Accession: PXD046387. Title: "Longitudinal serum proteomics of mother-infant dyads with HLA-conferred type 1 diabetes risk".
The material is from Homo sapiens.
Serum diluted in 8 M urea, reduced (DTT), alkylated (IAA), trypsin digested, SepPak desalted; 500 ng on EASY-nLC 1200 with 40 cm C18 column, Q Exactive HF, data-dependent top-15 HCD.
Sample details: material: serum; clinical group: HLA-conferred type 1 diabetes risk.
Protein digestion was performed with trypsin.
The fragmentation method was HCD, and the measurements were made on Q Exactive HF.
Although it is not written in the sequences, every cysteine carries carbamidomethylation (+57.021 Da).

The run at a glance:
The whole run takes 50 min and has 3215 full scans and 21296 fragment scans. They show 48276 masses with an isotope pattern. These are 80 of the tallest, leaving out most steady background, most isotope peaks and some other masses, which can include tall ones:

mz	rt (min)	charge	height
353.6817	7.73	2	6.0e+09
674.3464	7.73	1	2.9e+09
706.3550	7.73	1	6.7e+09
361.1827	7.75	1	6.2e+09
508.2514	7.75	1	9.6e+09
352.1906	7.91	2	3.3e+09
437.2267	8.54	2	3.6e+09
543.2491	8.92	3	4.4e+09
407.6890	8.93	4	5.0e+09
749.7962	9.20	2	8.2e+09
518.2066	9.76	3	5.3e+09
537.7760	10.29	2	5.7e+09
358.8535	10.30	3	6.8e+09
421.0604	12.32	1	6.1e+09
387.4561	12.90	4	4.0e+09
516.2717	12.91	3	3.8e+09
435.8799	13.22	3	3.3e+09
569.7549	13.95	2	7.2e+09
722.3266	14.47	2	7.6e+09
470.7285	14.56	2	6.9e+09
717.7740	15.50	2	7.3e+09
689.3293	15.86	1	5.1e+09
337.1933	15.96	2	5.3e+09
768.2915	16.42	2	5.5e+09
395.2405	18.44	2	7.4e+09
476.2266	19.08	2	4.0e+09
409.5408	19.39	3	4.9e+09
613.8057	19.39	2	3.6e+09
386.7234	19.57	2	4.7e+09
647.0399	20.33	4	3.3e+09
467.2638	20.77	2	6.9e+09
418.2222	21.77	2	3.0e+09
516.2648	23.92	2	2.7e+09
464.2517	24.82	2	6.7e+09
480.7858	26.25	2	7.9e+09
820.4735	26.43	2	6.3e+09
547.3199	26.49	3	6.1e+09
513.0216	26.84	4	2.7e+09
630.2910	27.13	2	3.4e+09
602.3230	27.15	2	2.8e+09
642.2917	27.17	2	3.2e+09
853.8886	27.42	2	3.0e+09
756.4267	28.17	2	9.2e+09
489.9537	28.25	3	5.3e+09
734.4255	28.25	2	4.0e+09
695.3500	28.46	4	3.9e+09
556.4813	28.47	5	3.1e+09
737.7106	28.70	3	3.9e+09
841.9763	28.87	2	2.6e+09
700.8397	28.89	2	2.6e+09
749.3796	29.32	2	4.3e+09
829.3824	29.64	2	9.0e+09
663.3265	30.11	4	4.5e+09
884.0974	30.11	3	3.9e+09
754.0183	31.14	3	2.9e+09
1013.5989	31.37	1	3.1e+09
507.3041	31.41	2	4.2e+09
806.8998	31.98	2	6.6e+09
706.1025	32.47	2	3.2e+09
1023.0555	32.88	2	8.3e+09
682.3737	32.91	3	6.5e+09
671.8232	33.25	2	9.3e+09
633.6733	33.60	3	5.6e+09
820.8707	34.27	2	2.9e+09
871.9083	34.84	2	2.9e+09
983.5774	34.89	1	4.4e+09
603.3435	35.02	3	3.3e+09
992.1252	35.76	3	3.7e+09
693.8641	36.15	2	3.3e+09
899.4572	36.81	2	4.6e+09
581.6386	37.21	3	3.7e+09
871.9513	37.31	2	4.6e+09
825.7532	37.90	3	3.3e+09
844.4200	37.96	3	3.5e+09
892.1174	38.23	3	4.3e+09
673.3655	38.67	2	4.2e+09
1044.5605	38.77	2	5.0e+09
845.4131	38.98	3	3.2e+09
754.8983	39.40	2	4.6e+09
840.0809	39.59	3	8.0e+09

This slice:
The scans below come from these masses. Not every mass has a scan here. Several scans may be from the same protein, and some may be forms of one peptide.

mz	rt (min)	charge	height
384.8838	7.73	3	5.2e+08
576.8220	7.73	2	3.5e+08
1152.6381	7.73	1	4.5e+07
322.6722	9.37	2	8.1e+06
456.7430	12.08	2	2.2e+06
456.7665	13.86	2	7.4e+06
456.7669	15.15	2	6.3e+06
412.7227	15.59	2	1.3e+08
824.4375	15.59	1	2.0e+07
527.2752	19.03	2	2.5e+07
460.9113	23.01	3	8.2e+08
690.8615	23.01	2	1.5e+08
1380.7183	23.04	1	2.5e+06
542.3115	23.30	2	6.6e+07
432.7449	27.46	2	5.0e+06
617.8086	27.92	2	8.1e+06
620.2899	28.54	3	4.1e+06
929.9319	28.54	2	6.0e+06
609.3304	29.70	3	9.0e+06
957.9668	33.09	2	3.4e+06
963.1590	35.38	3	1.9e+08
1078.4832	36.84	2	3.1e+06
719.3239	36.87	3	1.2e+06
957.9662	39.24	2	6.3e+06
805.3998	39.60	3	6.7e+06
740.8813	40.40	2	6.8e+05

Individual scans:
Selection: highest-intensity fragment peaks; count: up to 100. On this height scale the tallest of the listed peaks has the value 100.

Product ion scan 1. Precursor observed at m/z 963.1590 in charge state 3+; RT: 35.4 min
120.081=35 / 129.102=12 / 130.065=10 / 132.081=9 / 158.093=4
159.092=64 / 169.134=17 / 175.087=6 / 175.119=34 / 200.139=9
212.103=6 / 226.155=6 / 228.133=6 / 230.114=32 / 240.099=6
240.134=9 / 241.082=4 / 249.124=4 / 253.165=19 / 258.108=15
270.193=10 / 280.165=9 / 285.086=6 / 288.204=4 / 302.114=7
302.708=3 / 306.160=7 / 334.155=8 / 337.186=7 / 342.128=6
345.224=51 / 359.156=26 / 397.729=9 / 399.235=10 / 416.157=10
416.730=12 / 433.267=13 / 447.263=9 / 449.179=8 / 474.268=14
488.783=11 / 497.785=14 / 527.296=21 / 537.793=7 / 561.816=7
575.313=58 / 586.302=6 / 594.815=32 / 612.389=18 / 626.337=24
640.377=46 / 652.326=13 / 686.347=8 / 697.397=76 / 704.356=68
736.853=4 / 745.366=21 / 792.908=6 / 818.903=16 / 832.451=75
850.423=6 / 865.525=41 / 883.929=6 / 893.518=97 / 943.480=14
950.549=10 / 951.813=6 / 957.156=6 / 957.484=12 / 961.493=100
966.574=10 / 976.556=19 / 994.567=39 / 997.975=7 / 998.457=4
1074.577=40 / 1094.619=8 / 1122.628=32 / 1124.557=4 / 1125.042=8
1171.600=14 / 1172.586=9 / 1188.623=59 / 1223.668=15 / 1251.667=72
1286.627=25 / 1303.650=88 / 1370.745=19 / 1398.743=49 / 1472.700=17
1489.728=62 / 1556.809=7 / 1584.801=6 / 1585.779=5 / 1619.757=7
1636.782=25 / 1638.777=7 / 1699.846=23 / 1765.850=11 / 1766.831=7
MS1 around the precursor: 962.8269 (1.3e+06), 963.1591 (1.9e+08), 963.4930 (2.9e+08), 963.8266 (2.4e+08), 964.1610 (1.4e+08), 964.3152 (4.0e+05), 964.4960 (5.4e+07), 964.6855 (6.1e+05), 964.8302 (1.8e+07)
Sequence: LREQLGPVTQEFWDNLEKETEGLR
Posterior probability: 0.99
From: Apolipoprotein A-I (APOA1, P02647)
Matched peaks: {"Imm-F": 120.081, "y1-NH3+": 158.093, "Imm-W": 159.092, "y1+": 175.119, "internal NL-CO": 200.139, "internal TQ-H2O": 212.103, "internal NL": 228.133, "internal TQ": 230.114, "internal EQ-H2O": 240.099, "b2-NH3+": 253.165, "internal EQ": 258.108, "b2+": 270.193, "y2+": 288.204, "internal WD": 302.114, "internal FW-CO": 306.160, "internal FW": 334.155, "y3+": 345.224, "internal TQE": 359.156, "b7++": 397.729, "b3+": 399.235, "internal WDN": 416.157, "y7++": 416.730, "b8++": 447.263, "internal FWD": 449.179, "y4+": 474.268, "b9-H2O++": 488.783, "b9++": 497.785, "b4+": 527.296, "y9++": 537.793, "b10++": 561.816, "y5+": 575.313, "y10-NH3++": 586.302, "y10++": 594.815, "b11++": 626.337, "b5+": 640.377, "y11++": 652.326, "y6-H2O+": 686.347, "b6+": 697.397, "y6+": 704.356, "y12-NH3++": 736.853, "y12++": 745.366, "b13++": 792.908, "y13++": 818.903, "y7+": 832.451, "b14++": 850.423, "a8+": 865.525, "b8+": 893.518, "y8-H2O+": 943.480, "precursor-H2O+++": 957.156, "precursor-NH3+++": 957.484, "y8+": 961.493, "a9+": 966.574, "b9-H2O+": 976.556, "b9+": 994.567, "y16++": 997.975, "y9+": 1074.577, "b10+": 1122.628, "y19++": 1124.557, "y10-NH3+": 1171.600, "y20-NH3++": 1172.586, "y10+": 1188.623, "a11+": 1223.668, "b11+": 1251.667, "y11-NH3+": 1286.627, "y11+": 1303.650, "a12+": 1370.745, "b12+": 1398.743, "y12-NH3+": 1472.700, "y12+": 1489.728, "b13+": 1584.801, "y13-NH3+": 1619.757, "y13+": 1636.782, "b14+": 1699.846, "y14+": 1765.850}

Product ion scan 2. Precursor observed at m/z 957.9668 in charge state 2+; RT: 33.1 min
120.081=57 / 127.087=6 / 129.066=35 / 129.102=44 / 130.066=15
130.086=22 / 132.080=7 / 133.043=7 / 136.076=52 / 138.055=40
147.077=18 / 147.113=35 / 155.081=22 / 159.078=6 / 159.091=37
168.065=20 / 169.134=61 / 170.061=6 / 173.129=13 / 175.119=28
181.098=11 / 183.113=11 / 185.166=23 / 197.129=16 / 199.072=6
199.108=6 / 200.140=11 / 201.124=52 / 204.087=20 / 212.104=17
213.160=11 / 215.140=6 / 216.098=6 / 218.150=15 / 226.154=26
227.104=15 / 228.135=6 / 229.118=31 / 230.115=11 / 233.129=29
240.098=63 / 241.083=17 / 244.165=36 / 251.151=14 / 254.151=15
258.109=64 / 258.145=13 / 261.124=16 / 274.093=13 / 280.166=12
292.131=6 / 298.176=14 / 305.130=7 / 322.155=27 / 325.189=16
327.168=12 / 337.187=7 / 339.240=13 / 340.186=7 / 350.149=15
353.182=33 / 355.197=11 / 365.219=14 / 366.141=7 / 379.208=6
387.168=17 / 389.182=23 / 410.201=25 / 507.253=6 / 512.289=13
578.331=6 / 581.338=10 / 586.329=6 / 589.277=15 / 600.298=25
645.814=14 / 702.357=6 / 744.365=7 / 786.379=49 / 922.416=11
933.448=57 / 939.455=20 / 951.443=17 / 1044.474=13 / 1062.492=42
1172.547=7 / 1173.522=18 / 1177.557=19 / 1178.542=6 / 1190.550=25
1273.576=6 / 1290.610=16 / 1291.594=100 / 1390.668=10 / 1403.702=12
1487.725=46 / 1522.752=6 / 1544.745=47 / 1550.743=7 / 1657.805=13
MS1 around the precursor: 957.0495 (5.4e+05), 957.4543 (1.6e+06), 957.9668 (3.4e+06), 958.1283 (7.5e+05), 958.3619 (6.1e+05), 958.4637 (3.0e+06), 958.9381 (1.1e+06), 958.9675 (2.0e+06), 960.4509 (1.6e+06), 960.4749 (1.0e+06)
Sequence: EQLGPVTQEFWD[-18.0106]NLEK
Posterior probability: 0.65
Competing matches: EQLGPVTQEFWDNLE[-18.0106]K - 0.25
Localization is not certain.
From: Apolipoprotein A-I (APOA1, P02647)
Matched peaks (first sequence): {"Imm-F": 120.081, "internal GP-CO": 127.087, "y1-H2O+": 129.102, "y1-NH3+": 130.086, "y1+": 147.113, "internal GP": 155.081, "Imm-W": 159.091, "internal PV-CO": 169.134, "internal VT-CO": 173.129, "internal VT-H2O": 183.113, "internal PV": 197.129, "internal NL-CO": 200.140, "internal VT": 201.124, "internal NL": 228.135, "a2+": 230.115, "b2-H2O+": 240.098, "b2-NH3+": 241.083, "internal GPV": 254.151, "b2+": 258.109, "y2-H2O+": 258.145, "internal PVT-H2O": 280.166, "internal PVT": 298.176, "b3-H2O+": 353.182, "internal GPVT": 355.197, "b4-H2O+": 410.201, "b5-H2O+": 507.253, "y5+": 600.298, "y12++": 744.365, "y6+": 786.379, "y7+": 933.448, "y8-H2O+": 1044.474, "y8+": 1062.492, "y9-H2O+": 1172.547, "y9-NH3+": 1173.522, "y9+": 1190.550, "y10-H2O+": 1273.576, "y10+": 1291.594, "y11+": 1390.668, "y12+": 1487.725, "y13+": 1544.745}

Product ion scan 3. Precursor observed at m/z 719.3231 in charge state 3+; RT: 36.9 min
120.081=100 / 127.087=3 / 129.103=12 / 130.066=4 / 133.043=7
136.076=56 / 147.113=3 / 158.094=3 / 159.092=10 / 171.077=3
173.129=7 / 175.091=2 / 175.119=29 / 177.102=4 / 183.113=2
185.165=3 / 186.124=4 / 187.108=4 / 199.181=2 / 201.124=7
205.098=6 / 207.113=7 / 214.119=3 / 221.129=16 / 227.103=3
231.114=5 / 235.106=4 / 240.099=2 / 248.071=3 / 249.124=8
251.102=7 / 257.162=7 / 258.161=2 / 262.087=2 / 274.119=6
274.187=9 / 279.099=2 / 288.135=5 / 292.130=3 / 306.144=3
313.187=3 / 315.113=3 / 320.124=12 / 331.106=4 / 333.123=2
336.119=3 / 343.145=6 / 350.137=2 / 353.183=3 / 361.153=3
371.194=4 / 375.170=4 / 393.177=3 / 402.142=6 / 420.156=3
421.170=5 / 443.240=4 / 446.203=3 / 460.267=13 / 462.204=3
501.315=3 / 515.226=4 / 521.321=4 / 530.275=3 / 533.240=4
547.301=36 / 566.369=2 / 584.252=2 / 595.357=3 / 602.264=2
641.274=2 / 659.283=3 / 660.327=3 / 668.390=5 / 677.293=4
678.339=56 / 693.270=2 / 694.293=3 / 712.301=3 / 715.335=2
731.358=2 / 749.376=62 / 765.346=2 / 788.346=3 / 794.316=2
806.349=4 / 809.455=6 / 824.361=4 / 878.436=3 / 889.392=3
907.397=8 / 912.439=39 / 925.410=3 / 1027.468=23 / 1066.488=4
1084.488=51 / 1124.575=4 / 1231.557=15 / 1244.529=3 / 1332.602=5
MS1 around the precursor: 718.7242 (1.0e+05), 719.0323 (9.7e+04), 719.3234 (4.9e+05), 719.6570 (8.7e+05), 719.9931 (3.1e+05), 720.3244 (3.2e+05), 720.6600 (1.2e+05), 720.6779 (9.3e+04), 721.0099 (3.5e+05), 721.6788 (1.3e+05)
Sequence: LSCTASGFTFGDYAMSWVR
Posterior probability: 0.99
From: Immunoglobulin heavy variable 3-49 (IGHV3-49, A0A0A0MS15)
Matched peaks: {"Imm-F": 120.081, "Imm-C(cam)": 133.043, "Imm-Y": 136.076, "y1-NH3+": 158.094, "Imm-W": 159.092, "a2+": 173.129, "y1+": 175.119, "internal GF-CO": 177.102, "b2-H2O+": 183.113, "b2+": 201.124, "internal GF": 205.098, "internal YA-CO": 207.113, "internal FT-CO": 221.129, "internal FT-H2O": 231.114, "internal YA": 235.106, "internal SC": 248.071, "internal FT": 249.124, "internal DY-CO": 251.102, "y2-NH3+": 257.162, "internal CT": 262.087, "internal SW": 274.119, "y2+": 274.187, "internal DY": 279.099, "internal GFT-H2O": 288.135, "internal SGF": 292.130, "internal GFT": 306.144, "internal CTA-H2O": 315.113, "internal FGD": 320.124, "internal CTA": 333.123, "internal GDY": 336.119, "b3-H2O+": 343.145, "internal DYA": 350.137, "b3+": 361.153, "internal SGFT": 393.177, "internal SCTA": 420.156, "internal TFGD": 421.170, "y3-NH3+": 443.240, "y3+": 460.267, "b4+": 462.204, "b5-H2O+": 515.226, "y4-NH3+": 530.275, "b5+": 533.240, "y4+": 547.301, "b6-H2O+": 602.264, "b7-H2O+": 659.283, "y5-H2O+": 660.327, "b7+": 677.293, "y5+": 678.339, "y6+": 749.376, "b8-H2O+": 806.349, "b8+": 824.361, "b9-H2O+": 907.397, "y7+": 912.439, "b9+": 925.410, "y8+": 1027.468, "y9+": 1084.488, "y10+": 1231.557, "b12+": 1244.529, "y11+": 1332.602}

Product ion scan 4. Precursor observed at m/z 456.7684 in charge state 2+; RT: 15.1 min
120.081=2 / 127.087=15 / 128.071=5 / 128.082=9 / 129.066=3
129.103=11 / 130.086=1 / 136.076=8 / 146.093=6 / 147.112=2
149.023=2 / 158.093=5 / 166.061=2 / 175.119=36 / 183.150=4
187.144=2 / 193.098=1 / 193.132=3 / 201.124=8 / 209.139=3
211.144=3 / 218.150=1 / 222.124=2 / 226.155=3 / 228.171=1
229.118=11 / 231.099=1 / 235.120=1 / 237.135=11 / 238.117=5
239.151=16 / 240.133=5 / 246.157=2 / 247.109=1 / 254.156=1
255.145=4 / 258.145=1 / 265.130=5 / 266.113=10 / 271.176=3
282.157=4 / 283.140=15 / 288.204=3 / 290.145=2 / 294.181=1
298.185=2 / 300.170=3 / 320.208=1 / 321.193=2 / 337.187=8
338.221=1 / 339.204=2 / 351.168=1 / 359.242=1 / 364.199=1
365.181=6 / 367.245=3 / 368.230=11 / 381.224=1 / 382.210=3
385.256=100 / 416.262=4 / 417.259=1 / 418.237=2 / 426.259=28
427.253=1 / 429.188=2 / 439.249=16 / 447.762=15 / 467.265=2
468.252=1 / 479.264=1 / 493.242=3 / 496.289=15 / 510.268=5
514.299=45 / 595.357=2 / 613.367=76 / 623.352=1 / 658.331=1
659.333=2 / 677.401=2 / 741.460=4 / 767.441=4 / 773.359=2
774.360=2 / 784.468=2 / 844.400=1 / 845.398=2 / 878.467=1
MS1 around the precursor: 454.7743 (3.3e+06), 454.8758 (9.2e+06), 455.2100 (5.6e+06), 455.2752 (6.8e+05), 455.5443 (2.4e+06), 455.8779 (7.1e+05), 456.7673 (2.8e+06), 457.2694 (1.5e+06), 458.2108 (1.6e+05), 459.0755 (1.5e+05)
Sequence: QK[+43.0058]VEPLR
Posterior probability: 0.80
Competing matches: [+43.0058]-QKVEPLR - 0.05
Localization is not certain.
From: Apolipoprotein A-I (APOA1, P02647)
Matched peaks (first sequence): {"y1-NH3+": 158.093, "y1+": 175.119, "internal PL-CO": 183.150, "internal VE-CO": 201.124, "internal PL": 211.144, "internal VE": 229.118, "y2-NH3+": 271.176, "b2-H2O+": 282.157, "b2-NH3+": 283.140, "y2+": 288.204, "y5-H2O++": 298.185, "b2+": 300.170, "y3-H2O+": 367.245, "y3-NH3+": 368.230, "b3-H2O+": 381.224, "b3-NH3+": 382.210, "y3+": 385.256, "precursor-H2O++": 447.762, "y4-H2O+": 496.289, "b4-H2O+": 510.268, "y4+": 514.299, "y5-H2O+": 595.357, "y5+": 613.367, "y6-NH3+": 767.441, "y6+": 784.468}

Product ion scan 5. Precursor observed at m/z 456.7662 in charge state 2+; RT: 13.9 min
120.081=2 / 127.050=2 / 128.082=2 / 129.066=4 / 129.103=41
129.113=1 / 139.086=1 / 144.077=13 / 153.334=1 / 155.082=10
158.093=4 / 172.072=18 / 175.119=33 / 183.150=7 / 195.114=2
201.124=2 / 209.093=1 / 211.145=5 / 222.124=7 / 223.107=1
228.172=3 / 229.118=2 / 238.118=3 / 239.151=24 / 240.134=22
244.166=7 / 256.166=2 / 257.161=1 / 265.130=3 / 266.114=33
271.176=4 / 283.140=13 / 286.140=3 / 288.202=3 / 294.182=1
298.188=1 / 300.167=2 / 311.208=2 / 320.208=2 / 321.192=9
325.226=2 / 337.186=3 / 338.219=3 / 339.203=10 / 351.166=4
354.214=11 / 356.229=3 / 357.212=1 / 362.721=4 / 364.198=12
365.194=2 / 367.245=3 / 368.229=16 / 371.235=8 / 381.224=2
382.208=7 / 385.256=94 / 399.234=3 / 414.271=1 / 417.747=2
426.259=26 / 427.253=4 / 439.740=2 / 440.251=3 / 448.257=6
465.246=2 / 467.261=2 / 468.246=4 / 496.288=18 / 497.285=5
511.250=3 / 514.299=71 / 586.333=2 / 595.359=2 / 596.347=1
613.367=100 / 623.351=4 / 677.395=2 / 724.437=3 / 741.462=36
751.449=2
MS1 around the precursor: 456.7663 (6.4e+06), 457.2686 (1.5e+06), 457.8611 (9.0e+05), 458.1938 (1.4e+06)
Sequence: [+43.0058]-QKVEPLR
Posterior probability: 0.90
From: Apolipoprotein A-I (APOA1, P02647)
Matched peaks: {"Imm-R": 129.113, "a1+": 144.077, "y1-NH3+": 158.093, "b1+": 172.072, "y1+": 175.119, "internal PL-CO": 183.150, "internal VE-CO": 201.124, "internal PL": 211.145, "internal KV": 228.172, "internal VE": 229.118, "y2-NH3+": 271.176, "b2-NH3+": 283.140, "y2+": 288.202, "b2+": 300.167, "internal KVE-H2O": 339.203, "internal KVE": 357.212, "y6-NH3++": 362.721, "y3-H2O+": 367.245, "y3-NH3+": 368.229, "y6++": 371.235, "b3-H2O+": 381.224, "b3-NH3+": 382.208, "y3+": 385.256, "b3+": 399.234, "precursor-NH3++": 448.257, "y4-H2O+": 496.288, "b4-NH3+": 511.250, "y4+": 514.299, "y5-H2O+": 595.359, "y5+": 613.367, "y6-NH3+": 724.437, "y6+": 741.462}

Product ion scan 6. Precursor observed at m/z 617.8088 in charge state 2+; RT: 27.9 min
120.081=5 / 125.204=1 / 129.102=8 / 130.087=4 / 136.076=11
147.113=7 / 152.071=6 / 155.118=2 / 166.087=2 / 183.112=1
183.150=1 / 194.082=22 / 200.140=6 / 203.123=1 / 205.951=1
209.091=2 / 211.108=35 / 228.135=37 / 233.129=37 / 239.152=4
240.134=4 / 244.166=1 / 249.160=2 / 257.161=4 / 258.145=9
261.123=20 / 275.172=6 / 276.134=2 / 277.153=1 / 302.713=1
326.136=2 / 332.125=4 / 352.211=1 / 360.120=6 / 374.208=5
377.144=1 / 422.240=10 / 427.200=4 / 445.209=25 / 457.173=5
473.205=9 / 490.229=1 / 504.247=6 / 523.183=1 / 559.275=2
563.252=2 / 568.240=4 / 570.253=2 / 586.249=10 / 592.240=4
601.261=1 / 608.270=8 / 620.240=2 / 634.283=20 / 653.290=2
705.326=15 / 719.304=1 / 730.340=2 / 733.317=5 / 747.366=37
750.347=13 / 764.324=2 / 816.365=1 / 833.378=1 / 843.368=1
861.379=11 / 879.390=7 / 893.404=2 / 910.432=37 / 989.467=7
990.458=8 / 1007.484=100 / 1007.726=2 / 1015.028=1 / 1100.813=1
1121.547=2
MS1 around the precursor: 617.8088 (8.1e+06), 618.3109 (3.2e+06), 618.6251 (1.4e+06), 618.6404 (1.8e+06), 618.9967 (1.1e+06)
Sequence: VQPYLD[-18.0106]DFQK
Posterior probability: 0.45
Competing matches: VQPYLDD[-18.0106]FQK - 0.45
Localization is not certain.
From: Apolipoprotein A-I (APOA1, P02647)
Matched peaks (first sequence): {"Imm-F": 120.081, "y1-H2O+": 129.102, "y1-NH3+": 130.087, "Imm-Y": 136.076, "y1+": 147.113, "a2+": 200.140, "b2-NH3+": 211.108, "b2+": 228.135, "internal PY-CO": 233.129, "internal YL-CO": 249.160, "y2-H2O+": 257.161, "y2-NH3+": 258.145, "internal PY": 261.123, "y2+": 275.172, "internal FQ": 276.134, "internal YL": 277.153, "internal LD[-18.0106]D": 326.136, "internal D[-18.0106]DF": 360.120, "internal PYL": 374.208, "y3+": 422.240, "internal LD[-18.0106]DF": 473.205, "y8++": 504.247, "y9-H2O++": 559.275, "internal PYLD[-18.0106]D": 586.249, "y5+": 634.283, "y6-NH3+": 730.340, "internal PYLD[-18.0106]DF": 733.317, "y6+": 747.366, "y7-NH3+": 893.404, "y7+": 910.432, "y8-H2O+": 989.467, "y8-NH3+": 990.458, "y8+": 1007.484}

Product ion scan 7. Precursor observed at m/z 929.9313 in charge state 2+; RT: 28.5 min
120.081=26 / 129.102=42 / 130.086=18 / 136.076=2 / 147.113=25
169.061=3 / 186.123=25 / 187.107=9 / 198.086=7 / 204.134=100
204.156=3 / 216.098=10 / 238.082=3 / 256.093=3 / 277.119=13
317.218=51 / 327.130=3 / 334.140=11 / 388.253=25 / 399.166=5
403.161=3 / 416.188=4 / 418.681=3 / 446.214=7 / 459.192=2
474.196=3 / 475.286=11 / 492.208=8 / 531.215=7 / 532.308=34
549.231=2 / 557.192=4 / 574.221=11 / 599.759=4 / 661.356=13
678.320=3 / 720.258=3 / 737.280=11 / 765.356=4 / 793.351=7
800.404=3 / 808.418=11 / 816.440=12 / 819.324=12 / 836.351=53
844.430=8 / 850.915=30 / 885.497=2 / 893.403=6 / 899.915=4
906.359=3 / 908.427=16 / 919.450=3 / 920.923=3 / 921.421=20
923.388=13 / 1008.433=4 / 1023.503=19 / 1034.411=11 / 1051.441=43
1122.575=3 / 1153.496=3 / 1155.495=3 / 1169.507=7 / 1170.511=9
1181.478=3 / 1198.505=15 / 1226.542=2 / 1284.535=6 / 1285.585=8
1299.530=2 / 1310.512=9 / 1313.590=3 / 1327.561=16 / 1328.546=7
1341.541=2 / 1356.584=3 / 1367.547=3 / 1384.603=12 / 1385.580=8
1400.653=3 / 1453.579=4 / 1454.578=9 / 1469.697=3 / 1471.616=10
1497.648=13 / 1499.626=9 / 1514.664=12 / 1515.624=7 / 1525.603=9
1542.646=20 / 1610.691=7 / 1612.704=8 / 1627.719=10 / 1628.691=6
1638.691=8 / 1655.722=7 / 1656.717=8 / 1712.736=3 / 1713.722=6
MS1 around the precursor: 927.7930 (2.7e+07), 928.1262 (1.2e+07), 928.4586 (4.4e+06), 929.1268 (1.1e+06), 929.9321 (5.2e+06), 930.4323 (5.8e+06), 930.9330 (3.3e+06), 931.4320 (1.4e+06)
Sequence: [+43.0058]-DSGRDYVSQFEGSALGK
Posterior probability: 0.85
From: Apolipoprotein A-I (APOA1, P02647)
Matched peaks: {"Imm-F": 120.081, "y1-H2O+": 129.102, "y1-NH3+": 130.086, "Imm-Y": 136.076, "y1+": 147.113, "y2-H2O+": 186.123, "y2-NH3+": 187.107, "internal SQ-H2O": 198.086, "y2+": 204.134, "internal SQ": 216.098, "internal FE": 277.119, "y3+": 317.218, "internal FEG": 334.140, "y4+": 388.253, "internal SGRD": 416.188, "b4+": 459.192, "y5+": 475.286, "internal SQFE": 492.208, "y6+": 532.308, "b5-NH3+": 557.192, "b5+": 574.221, "b10++": 599.759, "y7+": 661.356, "b6-NH3+": 720.258, "b6+": 737.280, "y8+": 808.418, "b7-NH3+": 819.324, "b7+": 836.351, "y16++": 850.915, "b8-NH3+": 906.359, "y9-NH3+": 919.450, "precursor-H2O++": 920.923, "precursor-NH3++": 921.421, "b8+": 923.388, "y10+": 1023.503, "b9-NH3+": 1034.411, "b9+": 1051.441, "y11+": 1122.575, "a10+": 1170.511, "b10-NH3+": 1181.478, "b10+": 1198.505, "b11-NH3+": 1310.512, "b11+": 1327.561, "b12-NH3+": 1367.547, "y13+": 1400.653, "b13-H2O+": 1453.579, "b13-NH3+": 1454.578, "b13+": 1471.616, "b14-NH3+": 1525.603, "b14+": 1542.646, "b15-NH3+": 1638.691, "b15+": 1655.722, "b15+ iso1": 1656.717, "b16+": 1712.736}

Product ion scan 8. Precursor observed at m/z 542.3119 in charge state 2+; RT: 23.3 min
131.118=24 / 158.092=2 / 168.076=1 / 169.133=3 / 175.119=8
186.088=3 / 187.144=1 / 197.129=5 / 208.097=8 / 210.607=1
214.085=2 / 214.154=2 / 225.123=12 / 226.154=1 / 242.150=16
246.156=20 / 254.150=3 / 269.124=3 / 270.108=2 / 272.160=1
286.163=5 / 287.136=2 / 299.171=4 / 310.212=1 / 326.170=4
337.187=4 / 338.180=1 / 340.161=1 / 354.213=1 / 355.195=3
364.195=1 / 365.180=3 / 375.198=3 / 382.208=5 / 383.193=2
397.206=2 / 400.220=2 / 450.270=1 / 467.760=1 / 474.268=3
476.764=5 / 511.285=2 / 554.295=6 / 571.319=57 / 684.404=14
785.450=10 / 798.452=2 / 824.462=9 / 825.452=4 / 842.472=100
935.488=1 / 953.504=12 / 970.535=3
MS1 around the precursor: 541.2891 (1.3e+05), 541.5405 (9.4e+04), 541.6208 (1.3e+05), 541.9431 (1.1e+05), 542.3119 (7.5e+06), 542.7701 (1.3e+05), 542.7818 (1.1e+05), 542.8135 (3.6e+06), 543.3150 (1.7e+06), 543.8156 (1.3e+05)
Sequence: LQGTLPVEAR
Posterior probability: 0.99
From: Complement C5 (C5, P01031)
Matched peaks: {"y1-NH3+": 158.092, "internal PV-CO": 169.133, "y1+": 175.119, "internal QG": 186.088, "internal PV": 197.129, "a2+": 214.154, "b2-NH3+": 225.123, "b2+": 242.150, "y2+": 246.156, "internal GTL-H2O": 254.150, "internal QGT-H2O": 269.124, "internal GTL": 272.160, "y5++": 286.163, "internal QGT": 287.136, "b3+": 299.171, "internal LPV": 310.212, "internal PVE": 326.170, "y3+": 375.198, "b4-H2O+": 382.208, "b4-NH3+": 383.193, "internal PVEA": 397.206, "b4+": 400.220, "y4+": 474.268, "y9-H2O++": 476.764, "y5-NH3+": 554.295, "y5+": 571.319, "y6+": 684.404, "y7+": 785.450, "y8-H2O+": 824.462, "y8-NH3+": 825.452, "y8+": 842.472, "y9-NH3+": 953.504, "y9+": 970.535}

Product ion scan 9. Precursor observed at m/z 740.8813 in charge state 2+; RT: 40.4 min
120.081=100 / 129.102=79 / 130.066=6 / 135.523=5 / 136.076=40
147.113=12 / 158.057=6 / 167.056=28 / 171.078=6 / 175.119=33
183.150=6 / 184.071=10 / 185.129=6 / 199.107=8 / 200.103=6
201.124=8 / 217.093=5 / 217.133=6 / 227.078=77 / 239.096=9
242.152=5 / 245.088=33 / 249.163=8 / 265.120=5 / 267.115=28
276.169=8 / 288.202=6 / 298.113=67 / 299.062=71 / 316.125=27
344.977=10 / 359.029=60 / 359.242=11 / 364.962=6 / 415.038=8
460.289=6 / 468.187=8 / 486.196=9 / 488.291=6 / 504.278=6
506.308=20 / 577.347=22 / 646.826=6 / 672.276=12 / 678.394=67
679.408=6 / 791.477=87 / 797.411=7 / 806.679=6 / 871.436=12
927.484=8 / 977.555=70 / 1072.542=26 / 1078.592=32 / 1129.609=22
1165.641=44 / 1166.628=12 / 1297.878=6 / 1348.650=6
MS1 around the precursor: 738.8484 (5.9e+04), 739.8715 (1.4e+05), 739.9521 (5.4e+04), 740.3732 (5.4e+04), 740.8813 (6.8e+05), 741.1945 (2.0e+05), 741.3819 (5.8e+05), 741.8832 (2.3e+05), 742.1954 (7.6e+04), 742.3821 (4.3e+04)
Sequence: [+43.0058]-GGSASTWLTAFALR
Posterior probability: 0.85
From: Complement C5 (C5, P01031)
Matched peaks: {"Imm-F": 120.081, "b2+": 158.057, "y1+": 175.119, "internal AL": 185.129, "a3+": 217.093, "b3-H2O+": 227.078, "b3+": 245.088, "y2+": 288.202, "b4-H2O+": 298.113, "b4+": 316.125, "y3+": 359.242, "b6-H2O+": 486.196, "y4+": 506.308, "y5+": 577.347, "b7-H2O+": 672.276, "y6+": 678.394, "y7+": 791.477, "y8+": 977.555, "y9+": 1078.592, "y10+": 1165.641}

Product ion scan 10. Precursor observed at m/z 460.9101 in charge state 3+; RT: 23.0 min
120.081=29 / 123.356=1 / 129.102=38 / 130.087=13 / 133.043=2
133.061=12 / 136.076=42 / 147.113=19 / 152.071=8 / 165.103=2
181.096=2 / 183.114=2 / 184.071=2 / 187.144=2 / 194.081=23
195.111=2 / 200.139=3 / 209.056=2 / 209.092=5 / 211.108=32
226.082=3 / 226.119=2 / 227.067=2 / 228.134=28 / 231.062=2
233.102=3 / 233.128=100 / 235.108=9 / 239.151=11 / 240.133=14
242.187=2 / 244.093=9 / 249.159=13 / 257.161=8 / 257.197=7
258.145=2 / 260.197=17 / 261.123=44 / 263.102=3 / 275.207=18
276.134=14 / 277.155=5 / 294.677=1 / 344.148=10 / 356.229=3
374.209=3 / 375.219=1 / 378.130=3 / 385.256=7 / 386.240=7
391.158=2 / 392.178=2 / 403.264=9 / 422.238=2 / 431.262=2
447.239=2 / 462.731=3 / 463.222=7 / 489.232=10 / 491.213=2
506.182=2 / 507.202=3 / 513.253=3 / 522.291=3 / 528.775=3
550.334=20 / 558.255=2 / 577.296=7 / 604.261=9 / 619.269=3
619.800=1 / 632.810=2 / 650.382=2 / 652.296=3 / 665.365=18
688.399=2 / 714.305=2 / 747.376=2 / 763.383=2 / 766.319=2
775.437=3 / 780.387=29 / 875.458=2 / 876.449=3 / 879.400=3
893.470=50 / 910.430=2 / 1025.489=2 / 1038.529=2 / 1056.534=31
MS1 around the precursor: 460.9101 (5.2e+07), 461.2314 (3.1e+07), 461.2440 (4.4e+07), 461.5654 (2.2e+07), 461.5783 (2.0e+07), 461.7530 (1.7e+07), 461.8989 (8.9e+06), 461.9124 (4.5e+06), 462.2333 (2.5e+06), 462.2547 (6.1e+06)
Sequence: VQPYLDDFQKK
Posterior probability: 0.99
From: Apolipoprotein A-I (APOA1, P02647)
Matched peaks: {"Imm-F": 120.081, "y1-H2O+": 129.102, "y1-NH3+": 130.087, "Imm-Y": 136.076, "y1+": 147.113, "a2+": 200.139, "b2-NH3+": 211.108, "internal QP": 226.119, "b2+": 228.134, "internal DD": 231.062, "internal PY-CO": 233.128, "internal DF-CO": 235.108, "internal YL-CO": 249.159, "internal QK": 257.161, "y2-H2O+": 257.197, "internal PY": 261.123, "internal DF": 263.102, "y2+": 275.207, "internal FQ": 276.134, "internal YL": 277.155, "internal PYL": 374.209, "internal DDF": 378.130, "y3-H2O+": 385.256, "y3-NH3+": 386.240, "internal DFQ": 391.158, "internal YLD": 392.178, "y3+": 403.264, "y7++": 447.239, "internal PYLD": 489.232, "internal LDDF": 491.213, "y8++": 528.775, "y4+": 550.334, "y9++": 577.296, "internal PYLDD": 604.261, "y10-NH3++": 632.810, "y5+": 665.365, "y6+": 780.387, "y7-H2O+": 875.458, "y7-NH3+": 876.449, "y7+": 893.470, "y8-H2O+": 1038.529, "y8+": 1056.534}

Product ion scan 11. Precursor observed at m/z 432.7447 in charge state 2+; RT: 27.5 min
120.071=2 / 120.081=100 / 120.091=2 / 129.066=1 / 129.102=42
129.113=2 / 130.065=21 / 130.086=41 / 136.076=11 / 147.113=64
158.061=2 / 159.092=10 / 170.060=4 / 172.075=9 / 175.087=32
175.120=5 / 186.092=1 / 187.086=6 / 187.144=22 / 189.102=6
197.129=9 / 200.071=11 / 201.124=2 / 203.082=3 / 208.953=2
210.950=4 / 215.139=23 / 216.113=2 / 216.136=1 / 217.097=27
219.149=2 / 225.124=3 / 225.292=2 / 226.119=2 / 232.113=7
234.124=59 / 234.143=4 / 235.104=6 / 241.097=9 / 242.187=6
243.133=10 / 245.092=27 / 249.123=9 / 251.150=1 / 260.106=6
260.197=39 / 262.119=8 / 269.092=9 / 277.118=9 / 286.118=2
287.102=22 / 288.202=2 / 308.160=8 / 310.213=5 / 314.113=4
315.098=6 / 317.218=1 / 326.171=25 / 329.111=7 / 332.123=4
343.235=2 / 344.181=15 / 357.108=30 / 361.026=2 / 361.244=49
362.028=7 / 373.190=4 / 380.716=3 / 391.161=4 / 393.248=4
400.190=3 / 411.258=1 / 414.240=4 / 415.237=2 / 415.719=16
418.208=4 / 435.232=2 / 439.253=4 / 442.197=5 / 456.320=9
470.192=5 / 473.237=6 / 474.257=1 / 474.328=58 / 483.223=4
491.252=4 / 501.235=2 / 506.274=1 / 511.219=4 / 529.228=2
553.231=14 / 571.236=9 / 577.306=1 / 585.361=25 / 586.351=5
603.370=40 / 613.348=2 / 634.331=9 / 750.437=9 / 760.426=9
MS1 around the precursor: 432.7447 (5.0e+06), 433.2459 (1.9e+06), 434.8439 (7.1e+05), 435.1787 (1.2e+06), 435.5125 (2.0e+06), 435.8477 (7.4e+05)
Sequence: NFEITIK
Posterior probability: 0.95
From: Complement C5 (C5, P01031)
Matched peaks: {"Imm-F": 120.081, "y1-H2O+": 129.102, "y1-NH3+": 130.086, "y1+": 147.113, "internal IT-CO": 187.144, "internal IT-H2O": 197.129, "internal IT": 215.139, "internal EI-H2O": 225.124, "a2+": 234.124, "y2-H2O+": 242.187, "internal EI": 243.133, "b2-NH3+": 245.092, "internal FE-CO": 249.123, "y2+": 260.197, "b2+": 262.119, "internal FE": 277.118, "internal EIT-H2O": 326.171, "y3-H2O+": 343.235, "internal EIT": 344.181, "y3+": 361.244, "b3+": 391.161, "y4-H2O+": 456.320, "y4+": 474.328, "internal FEIT": 491.252, "y5-H2O+": 585.361, "y5+": 603.370, "y6+": 750.437}

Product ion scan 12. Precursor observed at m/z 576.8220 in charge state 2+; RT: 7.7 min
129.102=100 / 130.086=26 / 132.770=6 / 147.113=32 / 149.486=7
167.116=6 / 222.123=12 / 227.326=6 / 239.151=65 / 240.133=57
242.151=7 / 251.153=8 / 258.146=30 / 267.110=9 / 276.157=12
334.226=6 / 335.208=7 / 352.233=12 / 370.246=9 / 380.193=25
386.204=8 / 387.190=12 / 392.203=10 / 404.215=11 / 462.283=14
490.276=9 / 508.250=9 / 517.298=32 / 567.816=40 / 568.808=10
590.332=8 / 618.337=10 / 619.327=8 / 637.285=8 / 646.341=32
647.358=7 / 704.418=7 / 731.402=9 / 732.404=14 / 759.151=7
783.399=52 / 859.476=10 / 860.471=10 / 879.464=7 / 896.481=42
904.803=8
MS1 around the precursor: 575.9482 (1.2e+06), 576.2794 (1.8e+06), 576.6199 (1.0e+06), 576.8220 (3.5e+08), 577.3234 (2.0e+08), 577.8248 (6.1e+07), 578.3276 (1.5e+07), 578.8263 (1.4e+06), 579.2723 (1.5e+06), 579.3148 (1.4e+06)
Sequence: QKLHELQEK
Posterior probability: 0.99
From: Apolipoprotein A-I (APOA1, P02647)
Matched peaks: {"y1-H2O+": 129.102, "y1-NH3+": 130.086, "y1+": 147.113, "b2-H2O+": 239.151, "b2-NH3+": 240.133, "internal LQ": 242.151, "internal LH": 251.153, "y2-H2O+": 258.146, "internal HE": 267.110, "y2+": 276.157, "b3-H2O+": 352.233, "b3+": 370.246, "internal LHE": 380.193, "y3-H2O+": 386.204, "y3-NH3+": 387.190, "y6++": 392.203, "y3+": 404.215, "b4-NH3+": 490.276, "internal HELQ": 508.250, "y4+": 517.298, "precursor-H2O++": 567.816, "b5-H2O+": 618.337, "b5-NH3+": 619.327, "y5+": 646.341, "b6-NH3+": 732.404, "y6+": 783.399, "b7-H2O+": 859.476, "b7-NH3+": 860.471, "y7-NH3+": 879.464, "y7+": 896.481}

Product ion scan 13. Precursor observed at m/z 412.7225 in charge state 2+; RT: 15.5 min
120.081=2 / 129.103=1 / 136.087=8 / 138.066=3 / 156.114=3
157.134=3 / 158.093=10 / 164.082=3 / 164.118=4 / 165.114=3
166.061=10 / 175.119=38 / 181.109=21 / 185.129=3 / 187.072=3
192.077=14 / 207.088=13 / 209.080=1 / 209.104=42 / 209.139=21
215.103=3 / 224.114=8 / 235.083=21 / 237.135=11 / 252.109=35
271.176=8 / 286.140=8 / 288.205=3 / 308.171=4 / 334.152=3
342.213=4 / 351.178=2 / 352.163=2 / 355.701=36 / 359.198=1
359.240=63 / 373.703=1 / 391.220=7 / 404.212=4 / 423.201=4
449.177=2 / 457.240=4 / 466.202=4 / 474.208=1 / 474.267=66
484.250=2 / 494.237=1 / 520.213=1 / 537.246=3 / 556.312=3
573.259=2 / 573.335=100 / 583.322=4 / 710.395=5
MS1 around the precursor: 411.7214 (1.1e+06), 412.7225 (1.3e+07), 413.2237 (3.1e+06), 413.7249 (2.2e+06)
Sequence: [+43.0058]-AHVDALR
Posterior probability: 0.85
From: Apolipoprotein A-I (APOA1, P02647)
Matched peaks: {"internal AL-CO": 157.134, "y1-NH3+": 158.093, "y1+": 175.119, "internal AL": 185.129, "internal DA": 187.072, "internal HV-CO": 209.139, "internal VD": 215.103, "a2+": 224.114, "internal HV": 237.135, "b2+": 252.109, "y2-NH3+": 271.176, "internal VDA": 286.140, "y2+": 288.205, "y3-NH3+": 342.213, "b3+": 351.178, "internal HVD": 352.163, "y6++": 355.701, "y3+": 359.240, "precursor-NH3++": 404.212, "internal HVDA": 423.201, "y4-NH3+": 457.240, "b4+": 466.202, "y4+": 474.267, "b5+": 537.246, "y5-NH3+": 556.312, "y5+": 573.335, "y6+": 710.395}

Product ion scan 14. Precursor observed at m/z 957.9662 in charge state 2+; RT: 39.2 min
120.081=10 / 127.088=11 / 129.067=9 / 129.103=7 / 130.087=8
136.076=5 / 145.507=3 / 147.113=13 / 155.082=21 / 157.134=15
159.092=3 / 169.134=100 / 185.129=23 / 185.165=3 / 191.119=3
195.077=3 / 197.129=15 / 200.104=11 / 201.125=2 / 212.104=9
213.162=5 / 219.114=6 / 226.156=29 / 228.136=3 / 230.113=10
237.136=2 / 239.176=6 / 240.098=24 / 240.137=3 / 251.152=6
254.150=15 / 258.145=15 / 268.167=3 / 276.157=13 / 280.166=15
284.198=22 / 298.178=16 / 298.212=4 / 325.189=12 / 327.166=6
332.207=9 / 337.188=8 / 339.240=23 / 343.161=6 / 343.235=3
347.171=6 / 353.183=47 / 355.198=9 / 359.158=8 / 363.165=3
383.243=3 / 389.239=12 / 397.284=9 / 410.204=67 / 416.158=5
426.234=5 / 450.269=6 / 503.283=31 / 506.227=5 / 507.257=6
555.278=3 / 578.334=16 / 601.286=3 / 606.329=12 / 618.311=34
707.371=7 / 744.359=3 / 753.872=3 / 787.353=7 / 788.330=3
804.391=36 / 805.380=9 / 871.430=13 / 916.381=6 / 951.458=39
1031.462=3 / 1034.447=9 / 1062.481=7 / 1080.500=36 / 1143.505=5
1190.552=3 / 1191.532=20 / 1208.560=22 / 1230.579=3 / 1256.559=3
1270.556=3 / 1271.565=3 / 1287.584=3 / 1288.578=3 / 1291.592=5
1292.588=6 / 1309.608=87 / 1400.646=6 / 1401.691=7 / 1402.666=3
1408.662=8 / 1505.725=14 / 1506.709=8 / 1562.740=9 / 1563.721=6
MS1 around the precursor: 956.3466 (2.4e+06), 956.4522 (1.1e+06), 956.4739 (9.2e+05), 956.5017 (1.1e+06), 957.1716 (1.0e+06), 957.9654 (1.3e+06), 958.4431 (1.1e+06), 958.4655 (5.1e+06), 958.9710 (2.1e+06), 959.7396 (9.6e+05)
Sequence: [-18.0106]-EQLGPVTQEFWDNLEK
Posterior probability: 0.75
From: Apolipoprotein A-I (APOA1, P02647), if the peptide is right
Matched peaks: {"Imm-F": 120.081, "internal GP-CO": 127.088, "y1-H2O+": 129.103, "y1-NH3+": 130.087, "y1+": 147.113, "internal GP": 155.082, "Imm-W": 159.092, "internal PV-CO": 169.134, "internal PV": 197.129, "internal VT": 201.125, "a2+": 212.104, "internal NL": 228.136, "internal TQ": 230.113, "b2+": 240.098, "internal GPV": 254.150, "y2-H2O+": 258.145, "internal LGP": 268.167, "y2+": 276.157, "internal PVT-H2O": 280.166, "internal PVT": 298.178, "a3+": 325.189, "internal DNL": 343.161, "b3+": 353.183, "internal GPVT": 355.198, "internal TQE": 359.158, "y3+": 389.239, "b4+": 410.204, "internal WDN": 416.158, "internal PVTQ": 426.234, "y4+": 503.283, "internal TQEF": 506.227, "b5+": 507.257, "internal PVTQE": 555.278, "a6+": 578.334, "y5-NH3+": 601.286, "b6+": 606.329, "y5+": 618.311, "b7+": 707.371, "y12-H2O++": 744.359, "y6+": 804.391, "y7+": 951.458, "y8+": 1080.500, "y9-H2O+": 1190.552, "y9-NH3+": 1191.532, "y9+": 1208.560, "y10-H2O+": 1291.592, "y10-NH3+": 1292.588, "y10+": 1309.608, "y12+": 1505.725, "y13+": 1562.740}

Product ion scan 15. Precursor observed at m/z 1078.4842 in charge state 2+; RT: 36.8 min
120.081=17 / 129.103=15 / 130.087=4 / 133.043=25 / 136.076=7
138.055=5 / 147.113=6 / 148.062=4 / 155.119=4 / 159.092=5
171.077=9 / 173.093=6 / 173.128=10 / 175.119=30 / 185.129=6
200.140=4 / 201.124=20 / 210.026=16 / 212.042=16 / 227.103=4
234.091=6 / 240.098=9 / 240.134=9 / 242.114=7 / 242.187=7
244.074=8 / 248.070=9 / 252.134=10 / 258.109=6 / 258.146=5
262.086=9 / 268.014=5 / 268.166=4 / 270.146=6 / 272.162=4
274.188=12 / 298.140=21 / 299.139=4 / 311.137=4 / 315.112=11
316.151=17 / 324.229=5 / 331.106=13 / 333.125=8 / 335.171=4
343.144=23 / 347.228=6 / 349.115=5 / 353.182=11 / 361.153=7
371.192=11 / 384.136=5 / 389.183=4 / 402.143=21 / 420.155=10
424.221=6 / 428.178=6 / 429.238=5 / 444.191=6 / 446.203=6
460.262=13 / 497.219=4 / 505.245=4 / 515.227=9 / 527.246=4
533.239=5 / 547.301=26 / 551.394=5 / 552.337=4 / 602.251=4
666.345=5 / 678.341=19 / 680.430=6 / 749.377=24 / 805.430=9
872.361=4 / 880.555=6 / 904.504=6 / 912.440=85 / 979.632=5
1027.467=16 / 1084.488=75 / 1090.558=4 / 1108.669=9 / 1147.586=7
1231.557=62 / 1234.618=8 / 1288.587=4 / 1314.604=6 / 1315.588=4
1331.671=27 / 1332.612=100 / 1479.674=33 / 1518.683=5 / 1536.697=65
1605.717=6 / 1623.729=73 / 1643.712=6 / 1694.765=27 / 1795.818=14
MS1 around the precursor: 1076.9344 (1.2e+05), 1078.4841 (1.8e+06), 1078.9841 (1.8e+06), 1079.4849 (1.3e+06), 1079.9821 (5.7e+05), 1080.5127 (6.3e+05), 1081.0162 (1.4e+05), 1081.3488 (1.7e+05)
The same neutral mass as scan 3, at another charge and at about the same time. Recurring here: scan 3's y4+, y5+, y6+, y7+, y8+, y9+, y10+ and y11+.
Sequence: LSCTASGFTFGDYAMSWVR
Posterior probability: 0.99
From: Immunoglobulin heavy variable 3-49 (IGHV3-49, A0A0A0MS15)
Matched peaks: {"Imm-F": 120.081, "Imm-C(cam)": 133.043, "Imm-Y": 136.076, "Imm-W": 159.092, "internal TA": 173.093, "a2+": 173.128, "y1+": 175.119, "b2+": 201.124, "internal CT-CO": 234.091, "internal CT-H2O": 244.074, "internal SC": 248.070, "internal CT": 262.086, "y2+": 274.188, "internal CTA-H2O": 315.112, "internal SCT-H2O": 331.106, "internal CTA": 333.125, "b3-H2O+": 343.144, "internal SCT": 349.115, "b3+": 361.153, "internal SCTA": 420.155, "b4-H2O+": 444.191, "y3+": 460.262, "a5+": 505.245, "b5-H2O+": 515.227, "b5+": 533.239, "y4+": 547.301, "y5+": 678.341, "y6+": 749.377, "y7+": 912.440, "y8+": 1027.467, "y9+": 1084.488, "y10+": 1231.557, "y11-H2O+": 1314.604, "y11-NH3+": 1315.588, "y11+": 1332.612, "y12+": 1479.674, "y13-H2O+": 1518.683, "y13+": 1536.697, "y14-H2O+": 1605.717, "y14+": 1623.729, "y15+": 1694.765, "y16+": 1795.818}

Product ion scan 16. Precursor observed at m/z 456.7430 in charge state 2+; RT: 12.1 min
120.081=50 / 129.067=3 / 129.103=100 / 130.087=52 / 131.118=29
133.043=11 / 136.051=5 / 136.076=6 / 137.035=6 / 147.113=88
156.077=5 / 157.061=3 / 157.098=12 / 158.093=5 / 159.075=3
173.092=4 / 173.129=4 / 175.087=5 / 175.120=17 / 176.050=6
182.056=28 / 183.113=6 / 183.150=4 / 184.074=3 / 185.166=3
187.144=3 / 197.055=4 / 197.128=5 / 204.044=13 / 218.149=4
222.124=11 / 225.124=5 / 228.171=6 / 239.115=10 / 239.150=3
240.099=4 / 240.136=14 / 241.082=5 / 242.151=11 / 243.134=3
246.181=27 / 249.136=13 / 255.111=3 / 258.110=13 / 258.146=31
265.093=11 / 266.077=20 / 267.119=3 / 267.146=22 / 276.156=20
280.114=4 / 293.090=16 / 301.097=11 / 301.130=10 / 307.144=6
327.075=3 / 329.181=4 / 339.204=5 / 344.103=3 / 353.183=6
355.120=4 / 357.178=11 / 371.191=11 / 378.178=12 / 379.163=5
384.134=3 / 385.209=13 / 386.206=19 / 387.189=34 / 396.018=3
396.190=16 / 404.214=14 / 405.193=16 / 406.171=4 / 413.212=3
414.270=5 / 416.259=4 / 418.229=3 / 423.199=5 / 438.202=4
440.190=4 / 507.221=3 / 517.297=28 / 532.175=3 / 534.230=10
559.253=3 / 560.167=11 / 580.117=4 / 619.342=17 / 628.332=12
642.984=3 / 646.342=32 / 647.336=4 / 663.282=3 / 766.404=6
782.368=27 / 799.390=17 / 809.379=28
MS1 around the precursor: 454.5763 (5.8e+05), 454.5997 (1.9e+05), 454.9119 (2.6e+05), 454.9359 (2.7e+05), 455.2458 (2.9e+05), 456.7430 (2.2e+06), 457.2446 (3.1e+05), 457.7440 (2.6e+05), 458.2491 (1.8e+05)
Compared with scan 12, the neutral mass is about 240.16 Da lighter. The peaks in common include scan 12's y1+, y2+, y3+, y4+ and y5+.
Sequence: LH[+15.9949]ELQEK
Posterior probability: 0.90
From: Apolipoprotein A-I (APOA1, P02647)
Matched peaks: {"y1-H2O+": 129.103, "y1-NH3+": 130.087, "y1+": 147.113, "a2+": 239.150, "b2-H2O+": 249.136, "y2-H2O+": 258.146, "b2+": 267.146, "y2+": 276.156, "internal ELQ-H2O": 353.183, "internal ELQ": 371.191, "b3-H2O+": 378.178, "y3-H2O+": 386.206, "y3-NH3+": 387.189, "b3+": 396.190, "y3+": 404.214, "y4+": 517.297, "y5-H2O+": 628.332, "y5+": 646.342, "y6-NH3+": 782.368, "y6+": 799.390}

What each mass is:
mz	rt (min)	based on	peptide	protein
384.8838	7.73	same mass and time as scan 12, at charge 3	QKLHELQEK	APOA1
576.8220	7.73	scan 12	QKLHELQEK	APOA1
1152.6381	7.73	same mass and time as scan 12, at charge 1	QKLHELQEK	APOA1
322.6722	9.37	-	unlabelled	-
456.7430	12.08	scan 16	LH[+15.9949]ELQEK	APOA1
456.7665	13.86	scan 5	[+43.0058]-QKVEPLR	APOA1
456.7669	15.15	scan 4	QK[+43.0058]VEPLR (site uncertain)	APOA1
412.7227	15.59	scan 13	[+43.0058]-AHVDALR	APOA1
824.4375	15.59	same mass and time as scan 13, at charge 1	[+43.0058]-AHVDALR	APOA1
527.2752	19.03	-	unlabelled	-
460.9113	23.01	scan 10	VQPYLDDFQKK	APOA1
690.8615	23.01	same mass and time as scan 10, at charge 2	VQPYLDDFQKK	APOA1
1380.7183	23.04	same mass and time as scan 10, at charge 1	VQPYLDDFQKK	APOA1
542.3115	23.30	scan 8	LQGTLPVEAR	C5
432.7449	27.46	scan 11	NFEITIK	C5
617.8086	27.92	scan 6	VQPYLD[-18.0106]DFQK (site uncertain)	APOA1
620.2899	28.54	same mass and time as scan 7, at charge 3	[+43.0058]-DSGRDYVSQFEGSALGK	APOA1
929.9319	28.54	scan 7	[+43.0058]-DSGRDYVSQFEGSALGK	APOA1
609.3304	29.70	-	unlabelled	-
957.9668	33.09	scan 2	EQLGPVTQEFWD[-18.0106]NLEK (site uncertain)	APOA1
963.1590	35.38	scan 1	LREQLGPVTQEFWDNLEKETEGLR	APOA1
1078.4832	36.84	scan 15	LSCTASGFTFGDYAMSWVR	IGHV3-49
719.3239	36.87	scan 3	LSCTASGFTFGDYAMSWVR	IGHV3-49
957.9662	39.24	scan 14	[-18.0106]-EQLGPVTQEFWDNLEK (uncertain)	APOA1, if the peptide is right
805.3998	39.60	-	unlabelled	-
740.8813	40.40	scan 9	[+43.0058]-GGSASTWLTAFALR	C5

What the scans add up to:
- Scans 1, 2, 4, 5, 6, 7, 10, 12, 13 and 16: 9 peptides of Apolipoprotein A-I (APOA1, P02647). These scans cover residues 48-64, 84-107, 121-131, 141-147, 156-164 and 178-184 of its 267 residues. Scan 14 may belong here too.
- Scans 8, 9 and 11: 3 peptides of Complement C5 (C5, P01031). These scans cover residues 245-251, 1071-1084 and 1129-1138 of its 1676 residues.